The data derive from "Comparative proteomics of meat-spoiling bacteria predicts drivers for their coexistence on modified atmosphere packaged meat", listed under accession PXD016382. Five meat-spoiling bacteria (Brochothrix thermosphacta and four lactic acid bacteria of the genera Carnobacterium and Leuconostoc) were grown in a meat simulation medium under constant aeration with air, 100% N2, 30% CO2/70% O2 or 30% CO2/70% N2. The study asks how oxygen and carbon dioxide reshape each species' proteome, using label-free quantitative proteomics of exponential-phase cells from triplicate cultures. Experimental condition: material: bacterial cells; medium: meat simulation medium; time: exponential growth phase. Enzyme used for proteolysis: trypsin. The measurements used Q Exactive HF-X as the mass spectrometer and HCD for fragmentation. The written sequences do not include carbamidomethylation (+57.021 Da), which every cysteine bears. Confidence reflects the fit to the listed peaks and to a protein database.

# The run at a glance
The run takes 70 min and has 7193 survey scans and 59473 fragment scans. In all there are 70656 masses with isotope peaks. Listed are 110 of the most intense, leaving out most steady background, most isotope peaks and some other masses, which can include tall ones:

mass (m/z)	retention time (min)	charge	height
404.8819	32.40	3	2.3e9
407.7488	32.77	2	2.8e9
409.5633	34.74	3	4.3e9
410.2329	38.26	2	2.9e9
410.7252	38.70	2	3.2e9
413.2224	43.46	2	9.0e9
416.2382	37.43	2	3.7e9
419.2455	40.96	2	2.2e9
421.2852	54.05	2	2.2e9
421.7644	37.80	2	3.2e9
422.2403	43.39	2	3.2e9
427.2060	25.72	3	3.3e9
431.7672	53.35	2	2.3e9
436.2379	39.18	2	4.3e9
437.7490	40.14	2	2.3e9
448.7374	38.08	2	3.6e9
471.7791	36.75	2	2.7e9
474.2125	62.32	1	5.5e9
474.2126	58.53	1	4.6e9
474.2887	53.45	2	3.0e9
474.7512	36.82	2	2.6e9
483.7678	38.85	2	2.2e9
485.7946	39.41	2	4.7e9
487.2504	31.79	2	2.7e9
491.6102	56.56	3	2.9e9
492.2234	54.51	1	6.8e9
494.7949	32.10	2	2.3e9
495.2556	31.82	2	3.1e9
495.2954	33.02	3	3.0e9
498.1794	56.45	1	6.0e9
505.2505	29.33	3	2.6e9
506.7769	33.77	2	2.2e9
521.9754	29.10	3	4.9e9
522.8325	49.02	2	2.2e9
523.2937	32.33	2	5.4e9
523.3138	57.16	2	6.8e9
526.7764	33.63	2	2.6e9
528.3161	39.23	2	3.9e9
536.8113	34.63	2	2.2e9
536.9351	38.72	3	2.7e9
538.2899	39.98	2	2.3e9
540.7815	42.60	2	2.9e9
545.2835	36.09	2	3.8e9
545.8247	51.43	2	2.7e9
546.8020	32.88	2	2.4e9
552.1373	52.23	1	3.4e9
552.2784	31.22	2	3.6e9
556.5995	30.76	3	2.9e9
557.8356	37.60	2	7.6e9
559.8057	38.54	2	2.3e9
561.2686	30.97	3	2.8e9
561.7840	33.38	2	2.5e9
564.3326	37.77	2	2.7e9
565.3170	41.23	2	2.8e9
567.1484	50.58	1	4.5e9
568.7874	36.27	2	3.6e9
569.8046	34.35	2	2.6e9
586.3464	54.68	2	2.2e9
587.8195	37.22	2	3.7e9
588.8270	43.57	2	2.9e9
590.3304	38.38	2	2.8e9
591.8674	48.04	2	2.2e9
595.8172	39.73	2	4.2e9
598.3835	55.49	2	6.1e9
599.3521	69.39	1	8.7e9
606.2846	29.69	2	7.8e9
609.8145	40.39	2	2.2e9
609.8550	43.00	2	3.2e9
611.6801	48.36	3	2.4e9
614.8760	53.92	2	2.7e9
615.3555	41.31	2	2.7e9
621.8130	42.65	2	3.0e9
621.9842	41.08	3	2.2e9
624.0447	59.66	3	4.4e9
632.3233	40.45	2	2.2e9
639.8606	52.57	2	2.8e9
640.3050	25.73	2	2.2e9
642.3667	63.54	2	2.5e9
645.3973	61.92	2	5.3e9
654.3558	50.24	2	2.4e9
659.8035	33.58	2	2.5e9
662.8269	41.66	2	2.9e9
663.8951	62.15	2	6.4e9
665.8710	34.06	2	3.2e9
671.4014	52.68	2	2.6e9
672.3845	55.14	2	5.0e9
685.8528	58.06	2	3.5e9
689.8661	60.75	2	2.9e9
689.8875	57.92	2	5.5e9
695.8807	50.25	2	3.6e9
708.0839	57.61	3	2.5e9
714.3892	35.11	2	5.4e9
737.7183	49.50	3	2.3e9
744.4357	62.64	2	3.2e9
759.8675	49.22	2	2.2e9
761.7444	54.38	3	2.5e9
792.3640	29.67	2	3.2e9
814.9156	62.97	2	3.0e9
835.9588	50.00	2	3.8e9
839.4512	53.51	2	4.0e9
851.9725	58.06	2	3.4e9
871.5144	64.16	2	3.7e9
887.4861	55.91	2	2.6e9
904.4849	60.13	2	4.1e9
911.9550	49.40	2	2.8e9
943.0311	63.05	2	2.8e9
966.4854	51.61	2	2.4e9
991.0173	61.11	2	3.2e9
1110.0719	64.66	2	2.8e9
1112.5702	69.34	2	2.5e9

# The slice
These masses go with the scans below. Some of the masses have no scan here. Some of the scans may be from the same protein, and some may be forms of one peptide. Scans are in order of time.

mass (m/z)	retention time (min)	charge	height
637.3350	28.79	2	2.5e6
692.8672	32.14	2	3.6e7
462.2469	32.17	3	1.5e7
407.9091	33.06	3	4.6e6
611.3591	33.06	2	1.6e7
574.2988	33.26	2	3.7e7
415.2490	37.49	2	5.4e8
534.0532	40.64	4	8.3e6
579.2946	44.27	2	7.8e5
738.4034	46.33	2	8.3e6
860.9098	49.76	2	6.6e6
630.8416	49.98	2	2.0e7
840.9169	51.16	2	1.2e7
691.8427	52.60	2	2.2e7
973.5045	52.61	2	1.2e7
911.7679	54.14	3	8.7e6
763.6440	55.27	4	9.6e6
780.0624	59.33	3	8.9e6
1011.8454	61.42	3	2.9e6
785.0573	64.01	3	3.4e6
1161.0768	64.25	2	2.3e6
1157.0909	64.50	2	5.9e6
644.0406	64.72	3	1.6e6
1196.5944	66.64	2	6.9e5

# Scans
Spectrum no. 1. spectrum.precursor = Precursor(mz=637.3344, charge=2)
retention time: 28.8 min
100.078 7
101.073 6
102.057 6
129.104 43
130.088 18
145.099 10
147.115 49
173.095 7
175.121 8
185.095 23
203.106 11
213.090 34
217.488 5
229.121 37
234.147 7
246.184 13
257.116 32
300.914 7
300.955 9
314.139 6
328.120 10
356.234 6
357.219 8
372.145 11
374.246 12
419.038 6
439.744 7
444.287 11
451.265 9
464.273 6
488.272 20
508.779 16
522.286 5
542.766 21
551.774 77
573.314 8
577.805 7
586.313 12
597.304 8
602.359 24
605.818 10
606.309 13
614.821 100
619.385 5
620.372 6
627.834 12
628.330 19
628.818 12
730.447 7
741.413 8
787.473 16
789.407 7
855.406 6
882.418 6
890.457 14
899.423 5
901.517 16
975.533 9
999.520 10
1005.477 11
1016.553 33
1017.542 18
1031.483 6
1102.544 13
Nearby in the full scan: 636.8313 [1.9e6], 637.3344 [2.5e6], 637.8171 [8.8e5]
Fragment ions: no assignments
Match: unassigned

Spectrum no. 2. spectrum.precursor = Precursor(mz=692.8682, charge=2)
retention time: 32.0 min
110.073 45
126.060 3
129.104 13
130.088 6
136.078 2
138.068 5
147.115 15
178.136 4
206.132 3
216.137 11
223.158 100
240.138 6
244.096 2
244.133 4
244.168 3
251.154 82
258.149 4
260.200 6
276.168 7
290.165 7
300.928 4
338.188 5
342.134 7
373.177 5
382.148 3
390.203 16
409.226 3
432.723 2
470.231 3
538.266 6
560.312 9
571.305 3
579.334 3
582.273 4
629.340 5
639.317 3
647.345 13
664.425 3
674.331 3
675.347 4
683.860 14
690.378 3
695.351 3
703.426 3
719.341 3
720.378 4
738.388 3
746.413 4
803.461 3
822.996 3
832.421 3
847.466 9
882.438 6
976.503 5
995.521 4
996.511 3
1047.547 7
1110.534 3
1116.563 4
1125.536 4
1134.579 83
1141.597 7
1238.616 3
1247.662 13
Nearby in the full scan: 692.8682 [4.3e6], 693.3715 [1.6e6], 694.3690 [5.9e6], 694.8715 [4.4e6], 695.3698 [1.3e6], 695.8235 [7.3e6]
Fragment ions: 147.12 = y(1); 390.20 = y(3); 560.31 = y(5); 647.35 = y(6); 746.41 = y(7); 847.47 = y(8); 976.50 = y(9); 1047.55 = y(10); 1134.58 = y(11); 1247.66 = y(12); 251.15 = b(2); 338.19 = b(3); 409.23 = b(4); 538.27 = b(5); 639.32 = b(6); 738.39 = b(7); 882.44 = b(9); 995.52 = b(10); 1238.62 = b(12); 129.10 = y(1)-H2O; 130.09 = y(1)-NH3; 258.15 = y(2)-H2O; 373.18 = y(3)-NH3; 629.34 = y(6)-H2O; 1116.56 = y(11)-H2O; 720.38 = b(7)-H2O; 432.72 = b(9)-H2O 2+; 223.16 = a(2); 683.86 = precursor-H2O 2+; 244.10 = int NE; 244.13 = int VSG; 110.07 = imm H
Match: HISAETVSGINEK (high)
Protein: MFS transporter (CKN69_02220, A0A2R8A212)

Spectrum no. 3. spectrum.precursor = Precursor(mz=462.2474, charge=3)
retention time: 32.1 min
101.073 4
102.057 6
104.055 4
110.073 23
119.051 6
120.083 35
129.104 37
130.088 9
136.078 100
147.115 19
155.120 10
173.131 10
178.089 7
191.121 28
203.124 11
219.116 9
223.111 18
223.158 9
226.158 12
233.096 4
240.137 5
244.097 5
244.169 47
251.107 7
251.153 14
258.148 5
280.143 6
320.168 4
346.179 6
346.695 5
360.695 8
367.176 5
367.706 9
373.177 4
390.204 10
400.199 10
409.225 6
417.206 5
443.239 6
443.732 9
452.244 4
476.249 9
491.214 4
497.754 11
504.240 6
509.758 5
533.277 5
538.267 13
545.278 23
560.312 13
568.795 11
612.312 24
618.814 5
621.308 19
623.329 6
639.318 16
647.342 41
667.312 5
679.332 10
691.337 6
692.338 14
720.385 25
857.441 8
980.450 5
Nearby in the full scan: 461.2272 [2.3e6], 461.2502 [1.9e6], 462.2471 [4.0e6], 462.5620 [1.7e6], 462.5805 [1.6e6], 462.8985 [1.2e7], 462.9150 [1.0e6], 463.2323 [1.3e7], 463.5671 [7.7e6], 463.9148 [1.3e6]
The same neutral mass as scan 2, at another charge and at about the same time. Recurring here: scan 2's b(2), b(4), b(5), b(6), y(1), y(3), y(5) and y(6).
Fragment ions: 147.12 = y(1); 390.20 = y(3); 560.31 = y(5); 647.34 = y(6); 251.15 = b(2); 409.23 = b(4); 538.27 = b(5); 639.32 = b(6); 129.10 = y(1)-H2O; 130.09 = y(1)-NH3; 258.15 = y(2)-H2O; 373.18 = y(3)-NH3; 621.31 = b(6)-H2O; 360.70 = b(7)-H2O 2+; 223.16 = a(2); 417.21 = int ETVS; 102.06 = imm E; 110.07 = imm H
Match: HISAETVSGINEK (high)
Protein: MFS transporter (CKN69_02220, A0A2R8A212)

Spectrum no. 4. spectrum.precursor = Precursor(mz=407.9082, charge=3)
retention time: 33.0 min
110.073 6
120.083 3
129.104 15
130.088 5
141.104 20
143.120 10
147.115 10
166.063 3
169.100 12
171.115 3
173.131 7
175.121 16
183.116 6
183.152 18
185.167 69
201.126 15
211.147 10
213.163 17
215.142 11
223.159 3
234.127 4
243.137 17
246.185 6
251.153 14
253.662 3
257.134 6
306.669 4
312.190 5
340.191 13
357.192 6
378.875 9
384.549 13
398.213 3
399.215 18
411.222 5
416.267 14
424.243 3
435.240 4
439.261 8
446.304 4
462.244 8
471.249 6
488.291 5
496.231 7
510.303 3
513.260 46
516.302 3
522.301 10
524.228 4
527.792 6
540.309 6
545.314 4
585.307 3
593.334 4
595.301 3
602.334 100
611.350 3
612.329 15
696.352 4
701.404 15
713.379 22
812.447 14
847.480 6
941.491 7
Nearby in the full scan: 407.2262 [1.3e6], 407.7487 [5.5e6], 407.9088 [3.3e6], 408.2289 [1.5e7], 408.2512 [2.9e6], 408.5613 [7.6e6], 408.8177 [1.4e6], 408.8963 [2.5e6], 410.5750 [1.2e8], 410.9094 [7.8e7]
Fragment ions: 147.12 = y(1); 246.19 = y(2); 446.30 = y(4); 251.15 = b(2); 435.24 = b(4); 129.10 = y(1)-H2O; 130.09 = y(1)-NH3; 215.14 = y(4)-NH3 2+; 516.30 = b(5)-H2O; 223.16 = a(2); 110.07 = imm H
Match: LHPSVNQSIVK (fairly high)
Protein: Glutamate dehydrogenase (CKN69_11265, A0A5F0MCN0)
Probably mixed in: APLEVTVNSHR, charge 3, m/z 408.23; its peaks: 169.10 = b(2); 175.12 = y(1); 399.22 = y(3); 510.30 = b(5); 513.26 = y(4); 611.35 = b(6); 612.33 = y(5); 713.38 = y(6); 812.45 = y(7); 941.49 = y(8)

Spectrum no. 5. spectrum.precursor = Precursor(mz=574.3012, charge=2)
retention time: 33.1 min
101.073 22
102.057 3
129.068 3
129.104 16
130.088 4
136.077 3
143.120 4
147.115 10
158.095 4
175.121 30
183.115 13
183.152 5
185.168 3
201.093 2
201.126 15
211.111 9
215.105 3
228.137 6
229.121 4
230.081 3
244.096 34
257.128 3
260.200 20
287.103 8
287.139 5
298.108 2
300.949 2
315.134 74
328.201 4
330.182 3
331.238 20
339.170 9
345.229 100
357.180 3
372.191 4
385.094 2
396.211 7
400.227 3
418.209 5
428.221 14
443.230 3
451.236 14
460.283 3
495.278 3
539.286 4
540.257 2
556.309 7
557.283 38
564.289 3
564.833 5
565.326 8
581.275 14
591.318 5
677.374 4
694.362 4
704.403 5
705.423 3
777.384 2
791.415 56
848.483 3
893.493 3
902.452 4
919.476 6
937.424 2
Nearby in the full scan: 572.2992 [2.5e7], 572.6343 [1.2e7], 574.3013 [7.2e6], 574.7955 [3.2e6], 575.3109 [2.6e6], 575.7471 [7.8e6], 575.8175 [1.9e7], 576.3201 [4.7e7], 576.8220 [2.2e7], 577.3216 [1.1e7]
Fragment ions: 175.12 = y(1); 418.21 = y(3); 581.28 = y(4); 694.36 = y(5); 791.42 = y(6); 396.21 = y(6) 2+; 919.48 = y(7); 229.12 = b(2); 357.18 = b(3); 158.10 = y(1)-NH3; 287.14 = y(2)-NH3; 902.45 = y(7)-NH3; 451.24 = y(7)-H2O 2+; 211.11 = b(2)-H2O; 339.17 = b(3)-H2O; 102.06 = a(1); 201.13 = a(2); 101.07 = imm Q; 136.08 = imm Y
Match: EVQPIYNER (high)
Protein: Acetylxylan esterase (CKN69_11020, A0A7Z8CXT3)

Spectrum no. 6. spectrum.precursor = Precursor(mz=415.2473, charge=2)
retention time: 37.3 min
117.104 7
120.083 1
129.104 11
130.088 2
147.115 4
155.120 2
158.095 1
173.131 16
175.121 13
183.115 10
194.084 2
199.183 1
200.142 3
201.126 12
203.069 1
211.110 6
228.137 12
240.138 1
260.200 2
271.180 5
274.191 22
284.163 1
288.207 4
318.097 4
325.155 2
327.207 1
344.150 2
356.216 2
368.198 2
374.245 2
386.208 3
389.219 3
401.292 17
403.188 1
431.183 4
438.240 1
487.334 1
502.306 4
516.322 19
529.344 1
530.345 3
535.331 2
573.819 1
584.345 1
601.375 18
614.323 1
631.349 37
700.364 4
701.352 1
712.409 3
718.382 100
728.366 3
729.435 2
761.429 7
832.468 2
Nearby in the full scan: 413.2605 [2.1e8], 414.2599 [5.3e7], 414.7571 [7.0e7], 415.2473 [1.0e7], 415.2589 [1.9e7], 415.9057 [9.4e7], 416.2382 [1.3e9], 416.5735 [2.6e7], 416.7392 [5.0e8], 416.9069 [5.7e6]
Fragment ions: 147.12 = y(1); 260.20 = y(2); 374.25 = y(3); 601.38 = y(5); 130.09 = y(1)-NH3; 584.35 = y(5)-NH3; 211.11 = b(2)-H2O; 325.16 = b(3)-H2O; 438.24 = b(4)-H2O; 201.13 = a(2)
Match: EVNLNIK (medium)

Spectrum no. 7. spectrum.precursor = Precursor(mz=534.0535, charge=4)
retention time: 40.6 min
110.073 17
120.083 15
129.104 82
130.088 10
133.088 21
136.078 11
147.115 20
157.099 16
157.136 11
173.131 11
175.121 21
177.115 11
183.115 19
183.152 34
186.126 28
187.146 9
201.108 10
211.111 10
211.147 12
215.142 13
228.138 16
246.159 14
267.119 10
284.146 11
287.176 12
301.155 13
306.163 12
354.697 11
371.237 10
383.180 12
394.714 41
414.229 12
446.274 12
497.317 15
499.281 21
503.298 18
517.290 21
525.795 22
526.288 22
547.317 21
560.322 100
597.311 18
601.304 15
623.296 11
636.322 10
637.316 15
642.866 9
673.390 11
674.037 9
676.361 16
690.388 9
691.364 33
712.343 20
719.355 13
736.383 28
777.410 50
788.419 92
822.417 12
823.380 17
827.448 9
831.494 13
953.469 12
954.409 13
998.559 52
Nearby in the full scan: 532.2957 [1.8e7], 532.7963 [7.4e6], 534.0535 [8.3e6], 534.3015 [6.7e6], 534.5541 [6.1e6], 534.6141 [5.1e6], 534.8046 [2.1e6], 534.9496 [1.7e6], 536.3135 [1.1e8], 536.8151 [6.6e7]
Fragment ions: 175.12 = y(1); 246.16 = y(2); 446.27 = y(4); 503.30 = y(5); 560.32 = y(6); 691.36 = y(7); 788.42 = y(8); 394.71 = y(8) 2+; 998.56 = y(10); 642.87 = y(13) 2+; 674.04 = y(21) 3+; 228.14 = b(2); 637.32 = b(7); 736.38 = b(8); 673.39 = b(14) 2+; 211.11 = b(2)-NH3; 719.36 = b(8)-NH3; 129.10 = int GV-CO; 157.10 = int GV; 183.15 = int PI-CO; 186.13 = int GK; 187.15 = int LT-CO; 211.15 = int PI; 215.14 = int LT; 287.18 = int TGK; 110.07 = imm H
Match: LNGSHAGVLTGKPIPMGGSLAR (high)
Protein: Glutamate dehydrogenase (CKN69_11265, A0A5F0MCN0)

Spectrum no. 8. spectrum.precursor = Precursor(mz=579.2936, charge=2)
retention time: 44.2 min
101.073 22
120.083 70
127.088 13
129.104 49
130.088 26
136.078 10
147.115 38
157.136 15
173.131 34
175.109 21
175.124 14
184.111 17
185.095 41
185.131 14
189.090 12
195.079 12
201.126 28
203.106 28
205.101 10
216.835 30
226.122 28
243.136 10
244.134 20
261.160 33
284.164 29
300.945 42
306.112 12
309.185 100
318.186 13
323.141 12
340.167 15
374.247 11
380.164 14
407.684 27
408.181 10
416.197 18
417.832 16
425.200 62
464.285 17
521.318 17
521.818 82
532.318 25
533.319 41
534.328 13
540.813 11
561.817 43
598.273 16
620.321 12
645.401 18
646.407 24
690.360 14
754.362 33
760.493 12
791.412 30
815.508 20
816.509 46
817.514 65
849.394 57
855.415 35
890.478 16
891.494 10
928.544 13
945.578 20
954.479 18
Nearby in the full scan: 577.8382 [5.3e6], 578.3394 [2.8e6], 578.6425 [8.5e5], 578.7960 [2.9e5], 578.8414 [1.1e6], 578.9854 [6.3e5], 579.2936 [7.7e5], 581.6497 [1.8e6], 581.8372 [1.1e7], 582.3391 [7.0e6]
Fragment ions: no assignments
Match: no confident match

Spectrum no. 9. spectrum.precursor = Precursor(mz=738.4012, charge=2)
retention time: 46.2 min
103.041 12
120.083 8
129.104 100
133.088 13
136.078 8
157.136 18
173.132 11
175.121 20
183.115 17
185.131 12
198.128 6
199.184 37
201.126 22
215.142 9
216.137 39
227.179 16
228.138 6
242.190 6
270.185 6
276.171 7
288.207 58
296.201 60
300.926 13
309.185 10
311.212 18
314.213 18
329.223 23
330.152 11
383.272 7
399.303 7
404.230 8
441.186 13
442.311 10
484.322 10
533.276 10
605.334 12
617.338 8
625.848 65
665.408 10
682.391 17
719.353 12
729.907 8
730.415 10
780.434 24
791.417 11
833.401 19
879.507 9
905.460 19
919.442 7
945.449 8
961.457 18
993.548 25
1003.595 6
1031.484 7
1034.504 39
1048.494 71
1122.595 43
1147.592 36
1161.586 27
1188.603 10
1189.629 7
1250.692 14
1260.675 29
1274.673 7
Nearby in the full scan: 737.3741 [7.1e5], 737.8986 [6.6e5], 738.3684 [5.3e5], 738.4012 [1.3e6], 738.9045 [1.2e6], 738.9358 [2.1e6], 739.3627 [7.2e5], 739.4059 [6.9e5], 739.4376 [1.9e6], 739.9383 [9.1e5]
Fragment ions: 175.12 = y(1); 288.21 = y(2); 605.33 = y(5); 791.42 = y(6); 905.46 = y(7); 1034.50 = y(8); 1147.59 = y(9); 1260.68 = y(10); 216.14 = b(2); 329.22 = b(3); 442.31 = b(4); 1188.60 = b(10); 198.13 = b(2)-H2O; 311.21 = b(3)-H2O; 484.32 = int KLIE
Match: SKLIENWTTDLR (fairly high)
Protein: Sucrose-6-phosphate hydrolase (MX635_02125, A0AAW8R8E1)
Probably mixed in: VTLISQNWEQTR, charge 2, m/z 737.90; its peaks: 201.13 = b(2); 276.17 = y(2); 314.21 = b(3); 404.23 = y(3); 533.28 = y(4); 719.35 = y(5); 833.40 = y(6); 961.46 = y(7); 1048.49 = y(8); 1161.59 = y(9); 1274.67 = y(10)

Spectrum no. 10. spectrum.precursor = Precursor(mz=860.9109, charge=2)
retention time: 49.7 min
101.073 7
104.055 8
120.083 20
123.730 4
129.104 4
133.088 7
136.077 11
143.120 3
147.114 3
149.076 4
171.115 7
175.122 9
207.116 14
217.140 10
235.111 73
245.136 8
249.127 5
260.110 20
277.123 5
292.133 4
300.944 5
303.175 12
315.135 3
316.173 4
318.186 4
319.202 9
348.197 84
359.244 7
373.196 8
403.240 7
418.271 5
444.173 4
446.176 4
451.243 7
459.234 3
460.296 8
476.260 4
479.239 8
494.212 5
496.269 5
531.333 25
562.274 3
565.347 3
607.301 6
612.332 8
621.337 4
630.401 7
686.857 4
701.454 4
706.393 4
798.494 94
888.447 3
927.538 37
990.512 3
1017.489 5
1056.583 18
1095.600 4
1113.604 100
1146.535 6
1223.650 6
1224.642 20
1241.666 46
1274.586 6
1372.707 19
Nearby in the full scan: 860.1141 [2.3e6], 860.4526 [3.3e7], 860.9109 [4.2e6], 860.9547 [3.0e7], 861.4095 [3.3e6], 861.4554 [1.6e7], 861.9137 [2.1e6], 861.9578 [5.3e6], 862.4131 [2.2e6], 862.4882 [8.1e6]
Fragment ions: 147.11 = y(1); 319.20 = y(3); 418.27 = y(4); 565.35 = y(5); 888.45 = y(7); 1017.49 = y(8); 1146.54 = y(9); 1274.59 = y(10); 171.12 = b(2); 318.19 = b(3); 129.10 = y(1)-H2O; 143.12 = a(2); 101.07 = imm Q; 120.08 = imm F; 136.08 = imm Y
Match: VAFEQEECYFVTAK (fairly high)
Protein: Acetylxylan esterase (CKN69_11020, A0A7Z8CXT3)

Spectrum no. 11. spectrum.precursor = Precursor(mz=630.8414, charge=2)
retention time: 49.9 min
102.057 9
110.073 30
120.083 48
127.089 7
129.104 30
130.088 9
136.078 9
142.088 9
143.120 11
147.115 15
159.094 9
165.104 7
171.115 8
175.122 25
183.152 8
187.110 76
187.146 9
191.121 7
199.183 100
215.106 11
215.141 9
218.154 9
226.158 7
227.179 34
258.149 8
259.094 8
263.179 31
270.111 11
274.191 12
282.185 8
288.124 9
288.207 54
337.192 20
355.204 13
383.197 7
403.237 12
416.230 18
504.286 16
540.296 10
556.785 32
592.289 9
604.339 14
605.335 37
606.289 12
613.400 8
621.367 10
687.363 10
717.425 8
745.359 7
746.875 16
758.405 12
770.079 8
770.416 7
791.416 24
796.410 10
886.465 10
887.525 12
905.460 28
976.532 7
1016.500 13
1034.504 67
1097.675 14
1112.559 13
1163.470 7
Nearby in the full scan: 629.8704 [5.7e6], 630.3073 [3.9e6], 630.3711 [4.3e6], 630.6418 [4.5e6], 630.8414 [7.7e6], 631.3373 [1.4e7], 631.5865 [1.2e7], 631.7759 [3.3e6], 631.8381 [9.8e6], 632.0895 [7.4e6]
Against scan 9, the neutral mass is about 215.12 Da lighter. Recurring here: scan 9's y(1), y(2), y(5), y(6), y(7) and y(8).
Fragment ions: 175.12 = y(1); 288.21 = y(2); 403.24 = y(3); 504.29 = y(4); 605.34 = y(5); 791.42 = y(6); 905.46 = y(7); 1034.50 = y(8); 227.18 = b(2); 1016.50 = y(8)-H2O; 199.18 = a(2); 102.06 = imm E; 159.09 = imm W
Match: LIENWTTDLR (high)
Protein: Sucrose-6-phosphate hydrolase (MX635_02125, A0AAW8R8E1)
Probably mixed in: EGTIFNDPEQAFHEVR, charge 3, m/z 630.31; its peaks: 274.19 = y(2); 288.12 = b(3); 540.30 = y(4); 687.36 = y(5); 758.41 = y(6); 886.47 = y(7); 1112.56 = y(9)

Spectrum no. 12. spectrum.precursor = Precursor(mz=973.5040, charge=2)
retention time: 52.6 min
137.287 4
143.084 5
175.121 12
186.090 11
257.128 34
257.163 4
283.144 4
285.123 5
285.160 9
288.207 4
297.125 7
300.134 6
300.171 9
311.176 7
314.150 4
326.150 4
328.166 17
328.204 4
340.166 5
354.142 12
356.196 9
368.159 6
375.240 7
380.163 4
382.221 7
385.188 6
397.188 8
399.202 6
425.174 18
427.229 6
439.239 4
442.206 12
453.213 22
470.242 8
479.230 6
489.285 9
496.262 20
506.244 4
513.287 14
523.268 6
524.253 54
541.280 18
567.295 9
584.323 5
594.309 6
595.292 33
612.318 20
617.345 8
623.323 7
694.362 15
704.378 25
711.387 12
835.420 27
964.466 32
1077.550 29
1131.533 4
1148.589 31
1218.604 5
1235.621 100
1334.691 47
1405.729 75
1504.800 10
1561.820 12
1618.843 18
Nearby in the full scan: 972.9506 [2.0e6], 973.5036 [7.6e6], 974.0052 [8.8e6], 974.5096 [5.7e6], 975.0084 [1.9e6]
Fragment ions: 175.12 = y(1); 288.21 = y(2); 375.24 = y(3); 489.29 = y(4); 617.35 = y(5); 704.38 = y(6); 835.42 = y(7); 964.47 = y(8); 1077.55 = y(9); 1148.59 = y(10); 1235.62 = y(11); 1334.69 = y(12); 1405.73 = y(13); 1504.80 = y(14); 1561.82 = y(15); 1618.84 = y(16); 143.08 = b(2); 257.13 = b(3); 328.17 = b(4); 385.19 = b(5); 442.21 = b(6); 541.28 = b(7); 612.32 = b(8); 711.39 = b(9); 1218.60 = y(11)-NH3; 368.16 = b(5)-NH3; 523.27 = b(7)-H2O; 524.25 = b(7)-NH3; 594.31 = b(8)-H2O; 595.29 = b(8)-NH3; 694.36 = b(9)-NH3; 300.17 = a(4); 513.29 = a(7); 584.32 = a(8); 186.09 = int AN; 285.16 = int AGGV; 300.13 = int NAGG; 314.15 = int ANAG
Match: AANAGGVAVSALEMSQNSLR (medium); alternatively AANAGGVAVSALEMSQNSIR (very low)
Protein: Glutamate dehydrogenase (CKN69_11265, A0A5F0MCN0)

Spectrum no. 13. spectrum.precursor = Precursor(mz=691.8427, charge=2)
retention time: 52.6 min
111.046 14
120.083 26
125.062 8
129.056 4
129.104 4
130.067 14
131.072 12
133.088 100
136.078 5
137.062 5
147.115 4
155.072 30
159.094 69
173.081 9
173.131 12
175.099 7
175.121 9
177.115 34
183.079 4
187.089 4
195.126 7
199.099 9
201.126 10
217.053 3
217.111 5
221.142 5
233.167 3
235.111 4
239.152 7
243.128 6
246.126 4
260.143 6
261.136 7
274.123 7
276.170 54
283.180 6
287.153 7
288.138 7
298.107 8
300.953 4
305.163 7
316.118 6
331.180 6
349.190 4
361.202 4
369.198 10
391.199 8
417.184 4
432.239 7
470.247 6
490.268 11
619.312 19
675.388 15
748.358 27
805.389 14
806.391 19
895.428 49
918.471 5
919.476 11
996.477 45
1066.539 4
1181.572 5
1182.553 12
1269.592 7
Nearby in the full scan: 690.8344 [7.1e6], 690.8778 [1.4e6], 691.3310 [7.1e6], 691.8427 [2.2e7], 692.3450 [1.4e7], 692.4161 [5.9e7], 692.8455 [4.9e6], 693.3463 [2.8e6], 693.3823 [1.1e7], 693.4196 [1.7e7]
Fragment ions: 175.12 = y(1); 276.17 = y(2); 391.20 = y(3); 490.27 = y(4); 619.31 = y(5); 748.36 = y(6); 895.43 = y(7); 996.48 = y(8); 1182.55 = y(9); 1269.59 = y(10); 201.13 = b(2); 369.20 = b(3)-H2O; 470.25 = b(4)-H2O; 173.13 = a(2); 246.13 = int SW-CO; 260.14 = int WT-CO; 274.12 = int SW; 288.14 = int WT; 120.08 = imm F; 159.09 = imm W
Match: LSWTFEEVDTR (high)
Protein: Glutamate dehydrogenase (CKN69_11265, A0A5F0MCN0)
Probably mixed in: EADFINCVAWR, charge 2, m/z 690.83; its peaks: 316.12 = b(3); 361.20 = y(2); 432.24 = y(3); 805.39 = y(6); 918.47 = y(7)

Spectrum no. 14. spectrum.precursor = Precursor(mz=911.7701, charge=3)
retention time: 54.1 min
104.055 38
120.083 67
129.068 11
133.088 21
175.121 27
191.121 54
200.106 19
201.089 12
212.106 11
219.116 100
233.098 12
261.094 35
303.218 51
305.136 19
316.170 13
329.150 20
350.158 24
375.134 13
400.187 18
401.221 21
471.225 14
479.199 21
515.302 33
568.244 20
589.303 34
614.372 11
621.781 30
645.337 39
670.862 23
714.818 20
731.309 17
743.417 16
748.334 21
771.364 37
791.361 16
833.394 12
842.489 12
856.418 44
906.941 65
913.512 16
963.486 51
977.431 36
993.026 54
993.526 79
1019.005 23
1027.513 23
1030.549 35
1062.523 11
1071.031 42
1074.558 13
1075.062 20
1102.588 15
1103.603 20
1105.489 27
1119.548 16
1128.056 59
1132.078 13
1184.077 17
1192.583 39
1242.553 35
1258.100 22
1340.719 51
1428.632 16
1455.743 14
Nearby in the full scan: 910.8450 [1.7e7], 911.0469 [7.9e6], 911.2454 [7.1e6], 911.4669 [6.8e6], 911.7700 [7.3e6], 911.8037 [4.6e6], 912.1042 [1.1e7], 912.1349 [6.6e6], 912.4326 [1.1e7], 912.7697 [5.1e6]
Fragment ions: 175.12 = y(1); 401.22 = y(3); 589.30 = y(5); 791.36 = y(7); 977.43 = y(9); 1105.49 = y(10); 1242.55 = y(11); 621.78 = y(11) 2+; 1428.63 = y(12); 714.82 = y(12) 2+; 771.36 = y(13) 2+; 856.42 = y(15) 2+; 906.94 = y(16) 2+; 963.49 = y(17) 2+; 1027.51 = y(18) 2+; 1071.03 = y(19) 2+; 1128.06 = y(20) 2+; 1258.10 = y(22) 2+; 219.12 = b(2); 350.16 = b(3); 479.20 = b(4); 1192.58 = b(11); 1019.01 = y(18)-NH3 2+; 1062.52 = y(19)-NH3 2+; 1119.55 = y(20)-NH3 2+; 191.12 = a(2); 233.10 = int ME-CO; 261.09 = int ME; 104.06 = imm M; 120.08 = imm F
Match: FAMENSQLTGILWHQGESDSTPER (high)
Protein: Acetylxylan esterase (CKN69_11020, A0A7Z8CXT3)

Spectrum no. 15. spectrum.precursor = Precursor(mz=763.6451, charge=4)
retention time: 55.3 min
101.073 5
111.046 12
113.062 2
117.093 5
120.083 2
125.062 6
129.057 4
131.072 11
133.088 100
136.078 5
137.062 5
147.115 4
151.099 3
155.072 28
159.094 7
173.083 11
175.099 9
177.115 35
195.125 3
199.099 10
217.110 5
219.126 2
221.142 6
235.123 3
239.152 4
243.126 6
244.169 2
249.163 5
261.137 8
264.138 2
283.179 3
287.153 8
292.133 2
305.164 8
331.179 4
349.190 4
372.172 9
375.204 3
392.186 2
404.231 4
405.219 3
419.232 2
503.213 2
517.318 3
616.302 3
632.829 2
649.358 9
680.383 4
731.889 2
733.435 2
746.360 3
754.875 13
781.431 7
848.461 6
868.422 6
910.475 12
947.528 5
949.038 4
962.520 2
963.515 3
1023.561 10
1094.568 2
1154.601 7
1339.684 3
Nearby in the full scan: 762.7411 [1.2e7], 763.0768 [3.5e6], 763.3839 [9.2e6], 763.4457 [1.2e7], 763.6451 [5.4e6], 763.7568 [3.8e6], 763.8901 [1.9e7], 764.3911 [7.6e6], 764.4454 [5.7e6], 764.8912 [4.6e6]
Fragment ions: no assignments
Match: not identified

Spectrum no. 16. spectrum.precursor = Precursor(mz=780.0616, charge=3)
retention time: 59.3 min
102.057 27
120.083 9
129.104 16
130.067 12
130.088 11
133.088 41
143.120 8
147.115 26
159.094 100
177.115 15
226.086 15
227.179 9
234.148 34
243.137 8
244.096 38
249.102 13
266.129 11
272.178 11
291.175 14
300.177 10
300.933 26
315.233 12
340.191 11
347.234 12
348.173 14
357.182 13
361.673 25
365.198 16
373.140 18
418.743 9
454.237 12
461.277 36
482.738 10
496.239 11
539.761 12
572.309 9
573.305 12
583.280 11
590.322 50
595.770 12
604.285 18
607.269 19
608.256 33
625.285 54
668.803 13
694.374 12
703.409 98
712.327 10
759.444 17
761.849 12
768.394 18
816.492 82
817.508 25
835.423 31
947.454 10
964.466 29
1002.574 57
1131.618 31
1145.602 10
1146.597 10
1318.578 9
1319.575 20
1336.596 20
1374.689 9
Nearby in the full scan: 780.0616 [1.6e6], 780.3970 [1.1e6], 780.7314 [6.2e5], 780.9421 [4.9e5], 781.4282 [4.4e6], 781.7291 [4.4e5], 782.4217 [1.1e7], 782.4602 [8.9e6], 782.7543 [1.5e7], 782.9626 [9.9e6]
Fragment ions: 147.12 = y(1); 234.15 = y(2); 347.23 = y(3); 461.28 = y(4); 590.32 = y(5); 703.41 = y(6); 816.49 = y(7); 1002.57 = y(8); 1131.62 = y(9); 266.13 = b(2); 365.20 = b(3); 496.24 = b(4); 625.29 = b(5); 361.67 = b(6) 2+; 835.42 = b(7); 964.47 = b(8); 482.74 = b(8) 2+; 539.76 = b(9) 2+; 604.29 = b(10) 2+; 1336.60 = b(11); 668.80 = b(11) 2+; 761.85 = b(12) 2+; 129.10 = y(1)-H2O; 130.09 = y(1)-NH3; 572.31 = y(5)-H2O; 249.10 = b(2)-NH3; 348.17 = b(3)-NH3; 607.27 = b(5)-H2O; 608.26 = b(5)-NH3; 947.45 = b(8)-NH3; 595.77 = b(10)-NH3 2+; 1318.58 = b(11)-H2O; 1319.58 = b(11)-NH3; 226.09 = int EN-H2O; 227.18 = int LL; 243.14 = int LE; 244.10 = int EN; 272.18 = int WL-CO; 300.18 = int WL; 340.19 = int EPL; 357.18 = int LEN; 373.14 = int ENE; 454.24 = int PLEN; 583.28 = int PLENE; 712.33 = int PLENEE; 102.06 = imm E; 159.09 = imm W
Match: QHVMEPLENEEWLLENLSK (high)
Protein: Acetylxylan esterase (CKN69_11020, A0A7Z8CXT3)

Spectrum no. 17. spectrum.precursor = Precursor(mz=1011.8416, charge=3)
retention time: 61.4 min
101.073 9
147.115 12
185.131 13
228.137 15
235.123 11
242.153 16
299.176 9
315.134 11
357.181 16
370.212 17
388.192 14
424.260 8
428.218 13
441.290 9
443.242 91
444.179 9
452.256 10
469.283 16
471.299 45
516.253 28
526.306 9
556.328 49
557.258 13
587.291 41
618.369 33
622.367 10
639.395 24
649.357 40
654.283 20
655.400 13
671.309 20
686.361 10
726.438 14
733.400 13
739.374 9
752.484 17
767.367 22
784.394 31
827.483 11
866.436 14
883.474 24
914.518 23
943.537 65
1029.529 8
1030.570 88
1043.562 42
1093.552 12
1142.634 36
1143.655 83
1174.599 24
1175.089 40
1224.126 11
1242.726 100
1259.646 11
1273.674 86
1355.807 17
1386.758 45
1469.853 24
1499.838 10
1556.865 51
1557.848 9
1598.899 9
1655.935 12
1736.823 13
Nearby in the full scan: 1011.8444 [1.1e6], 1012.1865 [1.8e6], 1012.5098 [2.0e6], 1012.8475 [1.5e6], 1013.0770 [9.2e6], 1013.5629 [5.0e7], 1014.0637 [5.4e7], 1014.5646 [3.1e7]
Fragment ions: 147.12 = y(1); 649.36 = y(11) 2+; 1224.13 = y(20) 2+; 1259.65 = y(21) 2+; 388.19 = b(3); 516.25 = b(4); 587.29 = b(5); 686.36 = b(6); 1736.82 = b(14); 101.07 = imm Q
Match: (pyro)-QYIQAVYQEVMERDPHQTEFLQAVK (fairly high)
Protein: Glutamate dehydrogenase (CKN69_11265, A0A5F0MCN0)

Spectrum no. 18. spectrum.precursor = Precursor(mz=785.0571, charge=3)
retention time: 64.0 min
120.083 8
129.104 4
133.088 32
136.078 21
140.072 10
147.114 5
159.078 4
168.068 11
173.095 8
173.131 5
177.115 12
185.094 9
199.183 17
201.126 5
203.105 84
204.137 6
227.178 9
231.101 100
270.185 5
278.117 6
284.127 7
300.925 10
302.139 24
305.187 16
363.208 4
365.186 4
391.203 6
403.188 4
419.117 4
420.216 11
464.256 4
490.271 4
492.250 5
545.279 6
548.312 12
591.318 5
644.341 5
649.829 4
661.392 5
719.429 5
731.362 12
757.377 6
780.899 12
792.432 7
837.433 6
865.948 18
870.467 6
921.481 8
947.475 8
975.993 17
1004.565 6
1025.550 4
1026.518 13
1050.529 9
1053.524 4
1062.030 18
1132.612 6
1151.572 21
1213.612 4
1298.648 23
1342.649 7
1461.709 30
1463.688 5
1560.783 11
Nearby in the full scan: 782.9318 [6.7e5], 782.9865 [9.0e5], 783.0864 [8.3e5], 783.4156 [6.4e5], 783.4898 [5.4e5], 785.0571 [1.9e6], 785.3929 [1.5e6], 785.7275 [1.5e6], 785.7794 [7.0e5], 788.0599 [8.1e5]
Fragment ions: 147.11 = y(1); 204.14 = y(2); 305.19 = y(3); 420.22 = y(4); 548.31 = y(5); 661.39 = y(6); 792.43 = y(7); 921.48 = y(8); 1050.53 = y(9); 1151.57 = y(10); 1298.65 = y(11); 649.83 = y(11) 2+; 1461.71 = y(12); 731.36 = y(12) 2+; 1560.78 = y(13); 780.90 = y(13) 2+; 837.43 = y(14) 2+; 865.95 = y(15) 2+; 947.48 = y(16) 2+; 975.99 = y(17) 2+; 1026.52 = y(18) 2+; 1062.03 = y(19) 2+; 231.10 = b(2); 302.14 = b(3); 403.19 = b(4); 129.10 = y(1)-H2O; 1053.52 = y(19)-NH3 2+; 284.13 = b(3)-H2O; 203.11 = a(2); 159.08 = int TG; 173.10 = int AT; 270.19 = int GLV; 278.12 = int GYG; 391.20 = int GYGL; 120.08 = imm F; 136.08 = imm Y
Match: TEATGYGLVYFTEEMLKDTGK (high)
Protein: Glutamate dehydrogenase (CKN69_11265, A0A5F0MCN0)

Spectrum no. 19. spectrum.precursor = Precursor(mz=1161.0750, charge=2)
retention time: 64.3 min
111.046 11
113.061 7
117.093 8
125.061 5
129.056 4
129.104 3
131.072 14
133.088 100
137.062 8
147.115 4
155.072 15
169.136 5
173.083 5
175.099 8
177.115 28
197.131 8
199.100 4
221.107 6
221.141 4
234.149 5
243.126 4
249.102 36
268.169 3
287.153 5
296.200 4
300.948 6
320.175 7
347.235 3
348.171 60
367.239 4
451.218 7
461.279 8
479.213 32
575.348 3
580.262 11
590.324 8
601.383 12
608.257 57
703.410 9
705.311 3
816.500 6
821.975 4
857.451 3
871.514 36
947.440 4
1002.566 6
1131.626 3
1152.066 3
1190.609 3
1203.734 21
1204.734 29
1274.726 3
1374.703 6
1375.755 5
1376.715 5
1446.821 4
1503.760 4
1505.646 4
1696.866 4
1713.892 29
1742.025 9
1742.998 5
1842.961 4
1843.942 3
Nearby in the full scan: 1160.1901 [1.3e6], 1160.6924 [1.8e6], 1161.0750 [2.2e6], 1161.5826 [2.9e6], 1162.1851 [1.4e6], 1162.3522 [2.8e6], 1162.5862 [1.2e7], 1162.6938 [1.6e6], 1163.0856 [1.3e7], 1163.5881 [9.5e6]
Relative to scan 16, this peptide measures about 17.03 Da lighter. Shared peaks include scan 16's y(2), y(3), y(4), y(5), y(6), y(7), y(8) and y(9). Moved by the same mass: scan 16's b(2) to 249.10, b(3) to 348.17, b(4) to 479.21, b(5) to 608.26, b(8) to 947.44.
Fragment ions: 147.12 = y(1); 234.15 = y(2); 347.24 = y(3); 461.28 = y(4); 590.32 = y(5); 703.41 = y(6); 816.50 = y(7); 1002.57 = y(8); 1131.63 = y(9); 1374.70 = y(11); 1503.76 = y(12); 1713.89 = y(14); 857.45 = y(14) 2+; 1842.96 = y(15); 249.10 = b(2); 348.17 = b(3); 479.21 = b(4); 608.26 = b(5); 705.31 = b(6); 947.44 = b(8); 1505.65 = b(12); 129.10 = y(1)-H2O; 1696.87 = y(14)-NH3; 221.11 = a(2); 320.18 = a(3); 451.22 = a(4); 580.26 = a(5); 1152.07 = precursor-H2O 2+
Match: (pyro)-QHVMEPLENEEWLLENLSK (high)
Protein: Acetylxylan esterase (CKN69_11020, A0A7Z8CXT3)

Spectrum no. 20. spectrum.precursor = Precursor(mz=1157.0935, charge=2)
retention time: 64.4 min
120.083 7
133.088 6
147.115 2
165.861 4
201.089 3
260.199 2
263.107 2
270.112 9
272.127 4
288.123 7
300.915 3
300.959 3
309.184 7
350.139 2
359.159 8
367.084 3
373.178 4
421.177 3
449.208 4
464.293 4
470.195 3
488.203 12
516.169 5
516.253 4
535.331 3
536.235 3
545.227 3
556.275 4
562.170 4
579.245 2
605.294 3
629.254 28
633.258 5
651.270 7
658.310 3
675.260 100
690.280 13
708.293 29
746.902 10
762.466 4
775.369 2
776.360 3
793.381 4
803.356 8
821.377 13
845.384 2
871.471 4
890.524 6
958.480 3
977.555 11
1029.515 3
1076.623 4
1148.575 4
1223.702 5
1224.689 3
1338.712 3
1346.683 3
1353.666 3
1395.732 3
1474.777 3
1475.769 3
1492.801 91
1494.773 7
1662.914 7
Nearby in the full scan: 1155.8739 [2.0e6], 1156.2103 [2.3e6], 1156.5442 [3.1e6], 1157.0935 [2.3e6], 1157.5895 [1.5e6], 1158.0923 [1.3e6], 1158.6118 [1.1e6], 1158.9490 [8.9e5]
Fragment ions: 147.12 = y(1); 260.20 = y(2); 464.29 = y(4); 535.33 = y(5); 762.47 = y(7); 890.52 = y(9); 977.56 = y(10); 1076.62 = y(11); 1223.70 = y(12); 1338.71 = y(13); 1395.73 = y(14); 1492.80 = y(15); 746.90 = y(15) 2+; 1662.91 = y(17); 288.12 = b(3); 359.16 = b(4); 488.20 = b(5); 651.27 = b(6); 708.29 = b(7); 821.38 = b(8); 1474.78 = y(15)-H2O; 1475.77 = y(15)-NH3; 270.11 = b(3)-H2O; 470.20 = b(5)-H2O; 633.26 = b(6)-H2O; 690.28 = b(7)-H2O; 793.38 = a(8); 1148.58 = precursor-NH3 2+; 201.09 = int AE; 263.11 = int DF; 272.13 = int AAE; 350.14 = int EYG; 373.18 = int TAAE; 421.18 = int AEYG; 449.21 = int DFVS; 516.25 = int PGDFV; 120.08 = imm F
Match: DTAAEYGIPGDFVSGANIAGFLK (high)
Protein: Glutamate dehydrogenase (CKN69_11265, A0A5F0MCN0)

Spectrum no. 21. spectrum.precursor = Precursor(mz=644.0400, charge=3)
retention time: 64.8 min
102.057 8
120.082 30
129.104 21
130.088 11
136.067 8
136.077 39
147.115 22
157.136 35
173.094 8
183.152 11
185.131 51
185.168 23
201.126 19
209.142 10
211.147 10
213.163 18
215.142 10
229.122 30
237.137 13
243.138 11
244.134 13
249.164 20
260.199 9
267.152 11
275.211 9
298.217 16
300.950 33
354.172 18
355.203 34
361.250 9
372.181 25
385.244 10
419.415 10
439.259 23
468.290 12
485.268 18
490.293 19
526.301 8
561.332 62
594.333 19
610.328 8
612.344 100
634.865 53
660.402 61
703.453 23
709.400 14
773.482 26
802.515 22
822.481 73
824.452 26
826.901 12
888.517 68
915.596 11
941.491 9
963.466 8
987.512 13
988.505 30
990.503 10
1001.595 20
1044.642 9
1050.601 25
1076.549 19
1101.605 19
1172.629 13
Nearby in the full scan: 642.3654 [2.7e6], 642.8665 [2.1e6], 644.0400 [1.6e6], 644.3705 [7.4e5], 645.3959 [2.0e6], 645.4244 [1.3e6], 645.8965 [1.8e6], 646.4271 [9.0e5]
Fragment ions: no assignments
Match: no peptide assigned

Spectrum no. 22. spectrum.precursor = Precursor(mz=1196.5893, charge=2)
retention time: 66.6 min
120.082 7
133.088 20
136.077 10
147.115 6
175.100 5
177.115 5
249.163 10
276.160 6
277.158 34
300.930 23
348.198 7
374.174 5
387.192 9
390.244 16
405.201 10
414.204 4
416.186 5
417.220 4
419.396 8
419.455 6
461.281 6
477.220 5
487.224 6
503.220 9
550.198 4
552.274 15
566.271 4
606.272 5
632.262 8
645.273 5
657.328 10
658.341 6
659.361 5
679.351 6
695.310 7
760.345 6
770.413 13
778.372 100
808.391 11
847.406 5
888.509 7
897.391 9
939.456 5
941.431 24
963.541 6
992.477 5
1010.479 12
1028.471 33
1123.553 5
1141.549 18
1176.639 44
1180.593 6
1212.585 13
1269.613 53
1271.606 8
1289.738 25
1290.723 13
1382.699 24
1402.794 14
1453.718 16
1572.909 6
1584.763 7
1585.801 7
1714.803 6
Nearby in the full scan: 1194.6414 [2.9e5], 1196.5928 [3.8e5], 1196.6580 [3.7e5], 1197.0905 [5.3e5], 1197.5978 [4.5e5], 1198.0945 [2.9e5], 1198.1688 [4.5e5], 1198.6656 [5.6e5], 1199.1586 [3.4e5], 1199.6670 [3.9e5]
Fragment ions: 147.12 = y(1); 276.16 = y(2); 405.20 = y(3); 552.27 = y(4); 778.37 = y(6); 941.43 = y(7); 1028.47 = y(8); 1141.55 = y(9); 1212.59 = y(10); 1269.61 = y(11); 1382.70 = y(12); 1453.72 = y(13); 1584.76 = y(14); 277.16 = b(2); 390.24 = b(3); 461.28 = b(4); 679.35 = b(6); 808.39 = b(7); 939.46 = b(8); 1010.48 = b(9); 1123.55 = b(10); 1180.59 = b(11); 387.19 = y(3)-H2O; 760.35 = y(6)-H2O; 992.48 = b(9)-H2O; 249.16 = a(2); 348.20 = int YLA; 374.17 = int PEF; 503.22 = int PEFE; 632.26 = int PEFEE; 120.08 = imm F; 136.08 = imm Y
Match: IYLASMEMALGAISYPEFEEK (high)
Protein: Acetylxylan esterase (CKN69_11020, A0A7Z8CXT3)

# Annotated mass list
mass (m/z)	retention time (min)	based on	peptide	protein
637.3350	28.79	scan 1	unknown	-
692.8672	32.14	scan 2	HISAETVSGINEK	MFS transporter (A0A2R8A212)
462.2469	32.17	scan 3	HISAETVSGINEK	MFS transporter (A0A2R8A212)
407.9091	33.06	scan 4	LHPSVNQSIVK	Glutamate dehydrogenase (A0A5F0MCN0)
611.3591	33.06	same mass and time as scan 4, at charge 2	LHPSVNQSIVK	Glutamate dehydrogenase (A0A5F0MCN0)
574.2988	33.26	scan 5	EVQPIYNER	Acetylxylan esterase (A0A7Z8CXT3)
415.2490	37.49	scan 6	EVNLNIK (uncertain)	-
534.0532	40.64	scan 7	LNGSHAGVLTGKPIPMGGSLAR	Glutamate dehydrogenase (A0A5F0MCN0)
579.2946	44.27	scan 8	unknown	-
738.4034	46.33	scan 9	SKLIENWTTDLR	Sucrose-6-phosphate hydrolase (A0AAW8R8E1)
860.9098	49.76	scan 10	VAFEQEECYFVTAK	Acetylxylan esterase (A0A7Z8CXT3)
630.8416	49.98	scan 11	LIENWTTDLR	Sucrose-6-phosphate hydrolase (A0AAW8R8E1)
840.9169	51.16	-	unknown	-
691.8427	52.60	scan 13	LSWTFEEVDTR	Glutamate dehydrogenase (A0A5F0MCN0)
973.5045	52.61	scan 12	AANAGGVAVSALEMSQNSLR (I or L uncertain)	Glutamate dehydrogenase (A0A5F0MCN0)
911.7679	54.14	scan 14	FAMENSQLTGILWHQGESDSTPER	Acetylxylan esterase (A0A7Z8CXT3)
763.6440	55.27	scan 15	unknown	-
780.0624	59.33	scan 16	QHVMEPLENEEWLLENLSK	Acetylxylan esterase (A0A7Z8CXT3)
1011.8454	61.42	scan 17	(pyro)-QYIQAVYQEVMERDPHQTEFLQAVK	Glutamate dehydrogenase (A0A5F0MCN0)
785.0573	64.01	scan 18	TEATGYGLVYFTEEMLKDTGK	Glutamate dehydrogenase (A0A5F0MCN0)
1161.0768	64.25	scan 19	(pyro)-QHVMEPLENEEWLLENLSK	Acetylxylan esterase (A0A7Z8CXT3)
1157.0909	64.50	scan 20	DTAAEYGIPGDFVSGANIAGFLK	Glutamate dehydrogenase (A0A5F0MCN0)
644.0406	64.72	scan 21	unknown	-
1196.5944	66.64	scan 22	IYLASMEMALGAISYPEFEEK	Acetylxylan esterase (A0A7Z8CXT3)

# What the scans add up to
- Scans 4, 7, 12, 13, 17, 18 and 20: 7 peptides of Glutamate dehydrogenase (CKN69_11265, A0A5F0MCN0). These scans cover residues 6-30, 98-108, 187-229, 371-401 and 415-437 of its 448 residues.
- Scans 5, 10, 14, 16, 19 and 22: 5 peptides of Acetylxylan esterase (CKN69_11020, A0A7Z8CXT3). These scans cover residues 21-29, 104-127, 184-197, 228-246 and 255-275 of its 282 residues.
- Scans 9 and 11: 2 peptides of Sucrose-6-phosphate hydrolase (MX635_02125, A0AAW8R8E1). These scans cover residues 2-13 of its 498 residues.